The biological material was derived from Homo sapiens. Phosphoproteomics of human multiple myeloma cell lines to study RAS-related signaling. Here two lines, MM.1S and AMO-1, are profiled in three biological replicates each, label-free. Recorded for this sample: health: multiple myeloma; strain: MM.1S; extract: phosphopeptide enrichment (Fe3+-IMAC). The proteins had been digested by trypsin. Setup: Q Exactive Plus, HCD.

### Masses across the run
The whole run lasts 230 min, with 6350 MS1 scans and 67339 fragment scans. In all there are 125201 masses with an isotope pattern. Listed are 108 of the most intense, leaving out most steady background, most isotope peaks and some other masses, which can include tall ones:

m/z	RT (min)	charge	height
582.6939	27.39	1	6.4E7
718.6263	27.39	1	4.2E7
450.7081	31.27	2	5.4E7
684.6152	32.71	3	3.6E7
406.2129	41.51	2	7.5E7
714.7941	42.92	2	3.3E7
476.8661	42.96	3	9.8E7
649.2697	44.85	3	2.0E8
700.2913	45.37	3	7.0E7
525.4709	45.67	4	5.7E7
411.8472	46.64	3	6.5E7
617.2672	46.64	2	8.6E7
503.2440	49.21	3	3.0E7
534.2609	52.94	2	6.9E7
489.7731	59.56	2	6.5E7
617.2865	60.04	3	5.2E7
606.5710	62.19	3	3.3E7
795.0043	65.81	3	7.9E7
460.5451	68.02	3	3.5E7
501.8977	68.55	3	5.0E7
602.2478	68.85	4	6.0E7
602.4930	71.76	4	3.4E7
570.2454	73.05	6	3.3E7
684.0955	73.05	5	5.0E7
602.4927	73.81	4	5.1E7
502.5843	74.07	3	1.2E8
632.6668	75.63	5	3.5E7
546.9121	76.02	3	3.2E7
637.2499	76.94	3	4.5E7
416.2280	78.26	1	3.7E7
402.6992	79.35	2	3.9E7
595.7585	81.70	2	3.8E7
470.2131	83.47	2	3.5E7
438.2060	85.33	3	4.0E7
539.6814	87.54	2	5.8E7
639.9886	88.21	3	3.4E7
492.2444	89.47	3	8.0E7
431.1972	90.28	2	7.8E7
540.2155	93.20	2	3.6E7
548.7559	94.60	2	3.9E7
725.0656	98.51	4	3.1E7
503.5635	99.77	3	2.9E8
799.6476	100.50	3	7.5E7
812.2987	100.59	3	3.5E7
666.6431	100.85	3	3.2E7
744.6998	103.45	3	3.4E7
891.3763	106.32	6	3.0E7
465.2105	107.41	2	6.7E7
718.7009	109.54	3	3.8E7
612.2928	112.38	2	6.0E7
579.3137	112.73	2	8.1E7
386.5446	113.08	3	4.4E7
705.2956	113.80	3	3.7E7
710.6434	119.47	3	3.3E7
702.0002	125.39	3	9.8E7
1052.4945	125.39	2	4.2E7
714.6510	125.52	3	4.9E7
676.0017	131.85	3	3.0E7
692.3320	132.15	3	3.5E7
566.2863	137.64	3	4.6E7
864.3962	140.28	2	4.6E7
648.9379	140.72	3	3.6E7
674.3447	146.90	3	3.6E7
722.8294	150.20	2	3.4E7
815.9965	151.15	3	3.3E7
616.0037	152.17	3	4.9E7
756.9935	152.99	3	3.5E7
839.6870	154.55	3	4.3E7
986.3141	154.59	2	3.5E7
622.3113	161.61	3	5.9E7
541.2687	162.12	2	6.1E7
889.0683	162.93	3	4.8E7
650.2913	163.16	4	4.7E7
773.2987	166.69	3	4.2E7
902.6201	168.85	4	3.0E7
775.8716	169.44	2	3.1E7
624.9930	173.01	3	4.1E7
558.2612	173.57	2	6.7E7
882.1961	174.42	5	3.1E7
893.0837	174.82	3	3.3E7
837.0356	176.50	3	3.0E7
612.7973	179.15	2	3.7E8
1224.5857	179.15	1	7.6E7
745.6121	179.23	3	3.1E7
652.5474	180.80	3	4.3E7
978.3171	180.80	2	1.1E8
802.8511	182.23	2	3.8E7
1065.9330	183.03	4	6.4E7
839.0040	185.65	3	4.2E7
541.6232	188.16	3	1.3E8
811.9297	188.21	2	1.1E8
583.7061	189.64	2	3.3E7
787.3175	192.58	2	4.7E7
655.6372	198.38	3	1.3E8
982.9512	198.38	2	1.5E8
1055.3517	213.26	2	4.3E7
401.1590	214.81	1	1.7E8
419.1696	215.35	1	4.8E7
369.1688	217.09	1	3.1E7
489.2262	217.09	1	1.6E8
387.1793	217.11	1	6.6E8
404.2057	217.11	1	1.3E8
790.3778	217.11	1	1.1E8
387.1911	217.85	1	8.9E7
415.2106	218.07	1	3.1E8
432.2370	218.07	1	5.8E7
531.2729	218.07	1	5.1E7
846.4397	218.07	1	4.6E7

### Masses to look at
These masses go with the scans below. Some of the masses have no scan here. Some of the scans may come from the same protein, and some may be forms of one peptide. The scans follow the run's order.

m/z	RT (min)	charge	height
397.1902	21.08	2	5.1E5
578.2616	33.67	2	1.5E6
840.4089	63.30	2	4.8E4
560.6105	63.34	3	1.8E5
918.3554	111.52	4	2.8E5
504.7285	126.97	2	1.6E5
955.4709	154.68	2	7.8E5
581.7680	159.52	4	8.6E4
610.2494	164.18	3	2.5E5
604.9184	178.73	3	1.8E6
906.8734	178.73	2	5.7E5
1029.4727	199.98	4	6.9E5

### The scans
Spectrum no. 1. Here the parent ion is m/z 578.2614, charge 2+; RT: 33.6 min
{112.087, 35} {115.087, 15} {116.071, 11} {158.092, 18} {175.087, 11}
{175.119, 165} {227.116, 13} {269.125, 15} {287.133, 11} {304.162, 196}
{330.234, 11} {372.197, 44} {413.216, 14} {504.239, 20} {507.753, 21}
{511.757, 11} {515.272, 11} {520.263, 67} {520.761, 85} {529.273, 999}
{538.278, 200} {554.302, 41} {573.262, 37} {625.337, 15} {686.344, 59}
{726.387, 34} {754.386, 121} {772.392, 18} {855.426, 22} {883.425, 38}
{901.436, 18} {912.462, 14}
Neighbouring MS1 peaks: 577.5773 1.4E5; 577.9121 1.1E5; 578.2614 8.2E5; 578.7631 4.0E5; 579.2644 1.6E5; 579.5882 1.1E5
Assignment: AGSRLS[+79.9663]AEER
Estimated probability: 0.98
Protein: Syntaxin-12 (STX12, Q86Y82)
Peak labels: 112.087: immonium R-17; 158.092: y1-17; 175.119: y1; 287.133: y2-17; 304.162: y2; 372.197: b4; 504.239: y4; 529.273: prec-98^2; 554.302: b6-98; 573.262: y5-98; 625.337: b7-98; 686.344: y6-98; 754.386: b8-98; 883.425: b9-98

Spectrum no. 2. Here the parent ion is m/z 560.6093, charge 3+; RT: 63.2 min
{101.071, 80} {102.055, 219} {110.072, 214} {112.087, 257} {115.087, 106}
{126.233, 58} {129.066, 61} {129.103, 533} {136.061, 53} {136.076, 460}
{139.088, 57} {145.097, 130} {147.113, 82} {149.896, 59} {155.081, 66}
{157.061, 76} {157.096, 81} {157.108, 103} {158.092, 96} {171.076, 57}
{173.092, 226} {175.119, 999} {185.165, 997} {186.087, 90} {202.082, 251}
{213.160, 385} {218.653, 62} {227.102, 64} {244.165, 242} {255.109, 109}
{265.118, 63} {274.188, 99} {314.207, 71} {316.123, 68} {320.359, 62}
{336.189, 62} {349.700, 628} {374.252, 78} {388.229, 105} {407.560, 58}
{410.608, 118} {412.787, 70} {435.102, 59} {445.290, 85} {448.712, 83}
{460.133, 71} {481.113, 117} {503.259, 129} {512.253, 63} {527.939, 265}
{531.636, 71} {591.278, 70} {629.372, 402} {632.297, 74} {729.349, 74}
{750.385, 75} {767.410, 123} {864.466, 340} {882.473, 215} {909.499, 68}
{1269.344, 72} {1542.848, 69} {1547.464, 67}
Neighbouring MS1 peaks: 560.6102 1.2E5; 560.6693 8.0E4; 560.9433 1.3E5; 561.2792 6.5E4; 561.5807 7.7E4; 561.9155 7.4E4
Assignment: VLTANSNPSS[+79.9663]PSAAKR
Estimated probability: 0.95
Protein: MRG/MORF4L-binding protein (MRGBP, Q9NV56)
Peak labels: 112.087: immonium R-17; 145.097: internal TA-28; 155.081: internal TA-18; 157.108: y1-18; 158.092: y1-17; 173.092: internal TA; 175.119: y1; 185.165: a2; 186.087: internal AN; 202.082: internal NS; 213.160: b2; 314.207: b3; 316.123: internal NSN; 349.700: y7-98^2; 374.252: y3; 445.290: y4; 591.278: y11^2; 629.372: y6; 882.473: y9-98

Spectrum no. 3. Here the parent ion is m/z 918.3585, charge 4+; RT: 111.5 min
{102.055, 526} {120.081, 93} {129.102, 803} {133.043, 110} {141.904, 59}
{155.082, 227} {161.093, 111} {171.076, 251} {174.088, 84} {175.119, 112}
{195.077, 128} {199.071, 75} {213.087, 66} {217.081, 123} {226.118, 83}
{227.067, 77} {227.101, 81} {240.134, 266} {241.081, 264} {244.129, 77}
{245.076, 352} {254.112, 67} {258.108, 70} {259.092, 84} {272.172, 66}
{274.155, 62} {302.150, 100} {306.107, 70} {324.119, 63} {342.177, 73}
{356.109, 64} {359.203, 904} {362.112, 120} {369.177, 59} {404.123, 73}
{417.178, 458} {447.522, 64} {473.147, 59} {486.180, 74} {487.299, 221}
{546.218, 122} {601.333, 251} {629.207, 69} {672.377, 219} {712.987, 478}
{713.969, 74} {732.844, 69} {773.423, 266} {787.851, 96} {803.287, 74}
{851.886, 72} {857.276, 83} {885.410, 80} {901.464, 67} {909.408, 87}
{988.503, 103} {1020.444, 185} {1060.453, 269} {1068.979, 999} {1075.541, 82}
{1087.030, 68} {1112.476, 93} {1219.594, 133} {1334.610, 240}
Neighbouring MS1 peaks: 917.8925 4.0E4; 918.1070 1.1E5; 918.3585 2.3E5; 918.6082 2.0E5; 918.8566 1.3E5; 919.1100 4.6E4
Assignment: NSC[+57.0215]QDS[+79.9663]EADEETSPGFDEQEDGSSSQTANKPSR isolated at M+1
Estimated probability: 0.50
Also possible: NSC[+57.0215]QDSEADEETS[+79.9663]PGFDEQEDGSSSQTANKPSR isolated at M+1, probability 0.25; NSC[+57.0215]QDSEADEET[+79.9663]SPGFDEQEDGSSSQTANKPSR isolated at M+1, probability 0.05; NS[+79.9663]C[+57.0215]QDSEADEETSPGFDEQEDGSSSQTANKPSR isolated at M+1, probability 0.05
Protein: Poly(ADP-ribose) glycohydrolase (PARG, Q86W56)
Peak labels for the leading candidate: 102.055: immonium E; 120.081: immonium F; 133.043: immonium C(cam); 155.082: internal PG; 174.088: a2; 175.119: y1; 217.081: internal DE-28; 227.067: internal DE-18; 241.081: internal EE-18; 245.076: internal DE; 258.108: internal EQ; 259.092: internal EE; 302.150: internal PGF; 342.177: y3-17; 359.203: y3; 362.112: b3; 404.123: internal C[+57.0215]QD; 417.178: internal PGFD; 473.147: b4-17; 487.299: y4; 546.218: internal PGFDE; 601.333: y5; 672.377: y6; 712.987: y20^3; 773.423: y7; 787.851: y15-17^2; 851.886: y16-18^2; 909.408: y17-18^2; 988.503: y9; 1020.444: y19^2; 1060.453: y20-17^2; 1068.979: y20^2; 1075.541: y10; 1112.476: y21^2; 1219.594: y12; 1334.610: y13

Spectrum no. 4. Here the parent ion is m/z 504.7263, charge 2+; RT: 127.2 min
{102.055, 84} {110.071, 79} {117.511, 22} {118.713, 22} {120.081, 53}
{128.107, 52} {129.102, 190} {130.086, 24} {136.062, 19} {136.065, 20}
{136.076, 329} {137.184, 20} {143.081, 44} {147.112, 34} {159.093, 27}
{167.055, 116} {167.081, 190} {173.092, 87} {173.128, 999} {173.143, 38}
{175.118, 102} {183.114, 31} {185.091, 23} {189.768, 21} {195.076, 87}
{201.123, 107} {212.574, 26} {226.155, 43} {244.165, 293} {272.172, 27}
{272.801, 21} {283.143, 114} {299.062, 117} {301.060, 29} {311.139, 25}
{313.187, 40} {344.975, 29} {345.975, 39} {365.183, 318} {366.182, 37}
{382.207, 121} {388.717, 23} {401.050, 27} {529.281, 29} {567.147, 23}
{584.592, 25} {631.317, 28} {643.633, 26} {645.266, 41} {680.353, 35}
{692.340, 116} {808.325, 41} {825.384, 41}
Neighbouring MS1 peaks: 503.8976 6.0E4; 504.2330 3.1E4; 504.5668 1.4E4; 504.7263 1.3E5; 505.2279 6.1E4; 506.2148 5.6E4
Assignment: SIYFSS[+79.9663]PK
Estimated probability: 0.95
Protein: DNA-3-methyladenine glycosylase (MPG, P29372)
Peak labels: 120.081: immonium F; 129.102: y1-18; 130.086: y1-17; 136.076: immonium Y; 147.112: y1; 173.128: a2; 183.114: b2-18; 201.123: b2; 226.155: y2-18; 244.165: y2; 283.143: internal YF-28; 311.139: internal YF; 313.187: y3-98; 645.266: y5; 808.325: y6

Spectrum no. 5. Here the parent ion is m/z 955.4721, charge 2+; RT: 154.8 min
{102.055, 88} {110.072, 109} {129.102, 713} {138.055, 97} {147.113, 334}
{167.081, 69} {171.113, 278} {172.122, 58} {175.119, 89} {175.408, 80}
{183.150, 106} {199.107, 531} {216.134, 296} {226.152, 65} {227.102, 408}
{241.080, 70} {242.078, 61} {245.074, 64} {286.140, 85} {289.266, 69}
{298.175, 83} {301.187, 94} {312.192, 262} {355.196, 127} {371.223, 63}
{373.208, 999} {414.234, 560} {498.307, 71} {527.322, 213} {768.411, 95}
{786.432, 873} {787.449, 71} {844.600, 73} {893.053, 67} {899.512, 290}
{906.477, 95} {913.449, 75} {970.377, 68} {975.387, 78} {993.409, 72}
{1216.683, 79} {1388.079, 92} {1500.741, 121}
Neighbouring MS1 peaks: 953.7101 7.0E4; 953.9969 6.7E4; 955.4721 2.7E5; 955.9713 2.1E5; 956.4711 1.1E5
Assignment: TPLSQS[+79.9663]MSVLPTSKPEK
Estimated probability: 0.45
Also possible: TPLSQSMS[+79.9663]VLPTSKPEK, probability 0.35; TPLS[+79.9663]QSMSVLPTSKPEK, probability 0.10
Protein: Rab11 family-interacting protein 1 (RAB11FIP1, Q6WKZ4)
Peak labels for the leading candidate: 102.055: immonium E; 129.102: y1-18; 147.113: y1; 171.113: a2; 199.107: b2; 216.134: internal SK; 226.152: internal KP; 227.102: internal PE; 286.140: internal PTS; 298.175: internal PLS; 312.192: b3; 355.196: y3-18; 373.208: y3; 414.234: internal PTSK; 786.432: y7; 899.512: y8; 906.477: prec-98^2; 913.449: b9-98; 993.409: b9-18

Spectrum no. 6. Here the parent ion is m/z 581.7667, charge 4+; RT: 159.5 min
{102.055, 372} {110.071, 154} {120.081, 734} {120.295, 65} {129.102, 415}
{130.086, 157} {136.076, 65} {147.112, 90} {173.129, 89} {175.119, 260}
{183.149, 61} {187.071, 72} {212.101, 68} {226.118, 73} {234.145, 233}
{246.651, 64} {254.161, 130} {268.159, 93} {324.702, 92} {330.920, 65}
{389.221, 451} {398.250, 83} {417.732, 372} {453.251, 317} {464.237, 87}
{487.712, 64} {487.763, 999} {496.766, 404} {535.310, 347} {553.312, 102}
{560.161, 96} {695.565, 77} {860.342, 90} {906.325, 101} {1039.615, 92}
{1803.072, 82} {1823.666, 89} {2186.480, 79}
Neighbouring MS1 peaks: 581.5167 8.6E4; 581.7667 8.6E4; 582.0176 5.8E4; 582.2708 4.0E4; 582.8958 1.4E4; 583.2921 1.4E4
Assignment: RQLHLEGASLELS[+79.9663]DDDTESK isolated at M+1
Estimated probability: 0.90
Also possible: RQLHLEGAS[+79.9663]LELSDDDTESK isolated at M+1, probability 0.05
Protein: Myosin-10 (MYH10, P35580)
Peak labels for the leading candidate: 102.055: immonium E; 110.071: immonium H; 129.102: y1-18; 130.086: y1-17; 147.112: y1; 187.071: internal EG; 234.145: y2; 268.159: b4^2; 324.702: b5^2; 389.221: b6^2; 398.250: b3; 417.732: b7^2; 453.251: b8^2; 464.237: y4; 487.763: b9-18^2; 496.766: b9^2; 535.310: b4; 553.312: b10^2

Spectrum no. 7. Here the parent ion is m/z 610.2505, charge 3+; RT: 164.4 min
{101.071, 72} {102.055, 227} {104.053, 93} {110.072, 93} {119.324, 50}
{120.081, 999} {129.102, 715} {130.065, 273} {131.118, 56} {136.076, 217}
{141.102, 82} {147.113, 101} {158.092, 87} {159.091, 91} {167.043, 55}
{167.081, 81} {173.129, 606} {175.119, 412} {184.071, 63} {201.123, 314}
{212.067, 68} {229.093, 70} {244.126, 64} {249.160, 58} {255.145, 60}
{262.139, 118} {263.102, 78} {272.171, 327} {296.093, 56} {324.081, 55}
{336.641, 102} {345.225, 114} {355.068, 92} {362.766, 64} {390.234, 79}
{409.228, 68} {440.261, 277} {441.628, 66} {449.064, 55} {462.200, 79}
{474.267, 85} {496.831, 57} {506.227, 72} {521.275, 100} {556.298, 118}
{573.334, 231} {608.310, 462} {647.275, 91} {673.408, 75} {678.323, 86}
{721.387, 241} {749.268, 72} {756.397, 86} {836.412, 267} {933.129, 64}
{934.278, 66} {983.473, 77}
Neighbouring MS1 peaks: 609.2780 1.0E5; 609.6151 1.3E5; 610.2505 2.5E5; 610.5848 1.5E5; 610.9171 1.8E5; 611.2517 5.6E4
Assignment: NNM[+15.9949]TAS[+79.9663]MFDLSMKDK
Estimated probability: 0.45
Also possible: NNM[+15.9949]T[+79.9663]ASMFDLSMKDK, probability 0.45; NNMT[+79.9663]ASM[+15.9949]FDLSMKDK, probability 0.05
Protein: Rab11 family-interacting protein 1 (RAB11FIP1, Q6WKZ4) (or a close relative)
Peak labels for the leading candidate: 104.053: immonium M; 120.081: immonium F; 129.102: y1-18; 147.113: y1; 212.067: b2-17; 229.093: b2; 244.126: y2-18; 262.139: y2; 390.234: y3; 462.200: internal SMKD; 521.275: y4; 608.310: y5; 678.323: y12-98^2; 721.387: y6; 836.412: y7; 983.473: y8

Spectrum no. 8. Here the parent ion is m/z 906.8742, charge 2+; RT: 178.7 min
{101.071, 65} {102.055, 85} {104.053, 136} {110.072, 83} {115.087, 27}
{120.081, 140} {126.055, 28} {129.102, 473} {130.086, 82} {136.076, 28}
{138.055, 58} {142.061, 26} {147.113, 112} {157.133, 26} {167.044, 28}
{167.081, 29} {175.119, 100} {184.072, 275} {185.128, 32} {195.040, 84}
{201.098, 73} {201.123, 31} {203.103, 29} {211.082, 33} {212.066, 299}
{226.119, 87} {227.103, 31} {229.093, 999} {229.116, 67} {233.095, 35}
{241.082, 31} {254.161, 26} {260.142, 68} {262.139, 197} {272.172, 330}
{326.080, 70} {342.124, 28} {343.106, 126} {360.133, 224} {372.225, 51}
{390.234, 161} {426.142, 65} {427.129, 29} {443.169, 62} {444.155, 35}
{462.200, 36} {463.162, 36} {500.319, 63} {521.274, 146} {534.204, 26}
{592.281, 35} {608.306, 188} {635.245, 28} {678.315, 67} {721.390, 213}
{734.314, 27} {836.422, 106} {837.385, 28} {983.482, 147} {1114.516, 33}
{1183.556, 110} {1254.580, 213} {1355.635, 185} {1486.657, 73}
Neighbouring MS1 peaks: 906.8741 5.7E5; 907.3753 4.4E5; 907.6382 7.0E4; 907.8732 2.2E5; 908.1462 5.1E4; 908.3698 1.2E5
Assignment: NNMTAS[+79.9663]MFDLSMKDK
Estimated probability: 0.99
Protein: Rab11 family-interacting protein 1 (RAB11FIP1, Q6WKZ4) (or a close relative)
Peak labels: 104.053: immonium M; 120.081: immonium F; 129.102: y1-18; 130.086: y1-17; 147.113: y1; 201.098: a2; 201.123: internal LS; 211.082: b2-18; 212.066: b2-17; 229.093: b2; 229.116: internal DL; 233.095: internal MT; 260.142: internal MK; 262.139: y2; 342.124: b3-18; 343.106: b3-17; 360.133: b3; 372.225: y3-18; 390.234: y3; 443.169: b4-18; 444.155: b4-17; 462.200: internal SMKD; 521.274: y4; 592.281: y10-98^2; 608.306: y5; 678.315: y12-98^2; 721.390: y6; 836.422: y7; 983.482: y8; 1114.516: y9; 1183.556: y10-98; 1254.580: y11-98; 1355.635: y12-98

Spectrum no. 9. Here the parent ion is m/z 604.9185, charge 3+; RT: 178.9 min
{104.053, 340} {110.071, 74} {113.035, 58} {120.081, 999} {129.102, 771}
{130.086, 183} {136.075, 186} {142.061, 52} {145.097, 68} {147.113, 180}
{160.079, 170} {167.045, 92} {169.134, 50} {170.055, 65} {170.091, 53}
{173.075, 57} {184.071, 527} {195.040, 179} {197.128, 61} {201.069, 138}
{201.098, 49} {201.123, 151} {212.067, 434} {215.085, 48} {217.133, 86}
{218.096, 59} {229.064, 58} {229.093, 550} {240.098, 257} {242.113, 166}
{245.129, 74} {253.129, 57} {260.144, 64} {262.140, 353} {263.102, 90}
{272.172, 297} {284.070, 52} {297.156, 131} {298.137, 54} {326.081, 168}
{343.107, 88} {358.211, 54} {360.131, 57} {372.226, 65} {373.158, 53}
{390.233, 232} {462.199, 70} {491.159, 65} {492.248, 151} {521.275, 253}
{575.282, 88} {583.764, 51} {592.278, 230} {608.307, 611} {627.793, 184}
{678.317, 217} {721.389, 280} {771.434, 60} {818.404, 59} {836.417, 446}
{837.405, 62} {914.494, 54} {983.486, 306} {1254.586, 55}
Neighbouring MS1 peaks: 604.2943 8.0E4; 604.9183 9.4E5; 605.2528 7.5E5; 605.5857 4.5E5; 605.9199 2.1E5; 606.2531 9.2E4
Same neutral mass as scan 8, at another charge and at about the same time. Shared peaks include that scan's y1, y2, y3, y4, y5, y6, y7 and y8.
Assignment: NNMTAS[+79.9663]MFDLSMKDK
Estimated probability: 0.99
Protein: Rab11 family-interacting protein 1 (RAB11FIP1, Q6WKZ4) (or a close relative)
Peak labels: 104.053: immonium M; 120.081: immonium F; 129.102: y1-18; 130.086: y1-17; 147.113: y1; 201.098: a2; 201.123: internal LS; 212.067: b2-17; 229.093: b2; 260.144: internal MK; 262.140: y2; 263.102: internal FD; 343.107: b3-17; 360.131: b3; 372.226: y3-18; 390.233: y3; 462.199: internal SMKD; 492.248: y8^2; 521.275: y4; 592.278: y10-98^2; 608.307: y5; 627.793: y11-98^2; 678.317: y12-98^2; 721.389: y6; 818.404: y7-18; 836.417: y7; 983.486: y8; 1254.586: y11-98

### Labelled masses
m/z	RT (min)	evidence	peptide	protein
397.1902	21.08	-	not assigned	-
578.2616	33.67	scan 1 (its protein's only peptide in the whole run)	AGSRLS[+79.9663]AEER	STX12 (rests on one peptide)
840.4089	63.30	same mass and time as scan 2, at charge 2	VLTANSNPSS[+79.9663]PSAAKR	MRGBP
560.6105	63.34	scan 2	VLTANSNPSS[+79.9663]PSAAKR	MRGBP
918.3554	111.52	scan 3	NSC[+57.0215]QDS[+79.9663]EADEETSPGFDEQEDGSSSQTANKPSR isolated at M+1 (site uncertain)	PARG
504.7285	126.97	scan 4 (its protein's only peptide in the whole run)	SIYFSS[+79.9663]PK	MPG (rests on one peptide)
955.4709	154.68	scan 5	TPLSQS[+79.9663]MSVLPTSKPEK (site uncertain)	RAB11FIP1
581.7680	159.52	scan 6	RQLHLEGASLELS[+79.9663]DDDTESK isolated at M+1 (site uncertain)	MYH10
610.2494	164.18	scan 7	NNM[+15.9949]TAS[+79.9663]MFDLSMKDK (site uncertain)	RAB11FIP1 (or a close relative)
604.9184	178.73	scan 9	NNMTAS[+79.9663]MFDLSMKDK	RAB11FIP1 (or a close relative)
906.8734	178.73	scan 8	NNMTAS[+79.9663]MFDLSMKDK	RAB11FIP1 (or a close relative)
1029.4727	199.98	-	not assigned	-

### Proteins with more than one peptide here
- Scans 5, 7, 8 and 9: 2 peptides of Rab11 family-interacting protein 1 (RAB11FIP1, Q6WKZ4). These scans cover residues 151-165 and 229-245 of its 1283 residues. 1 of the peptides could also come from a close relative.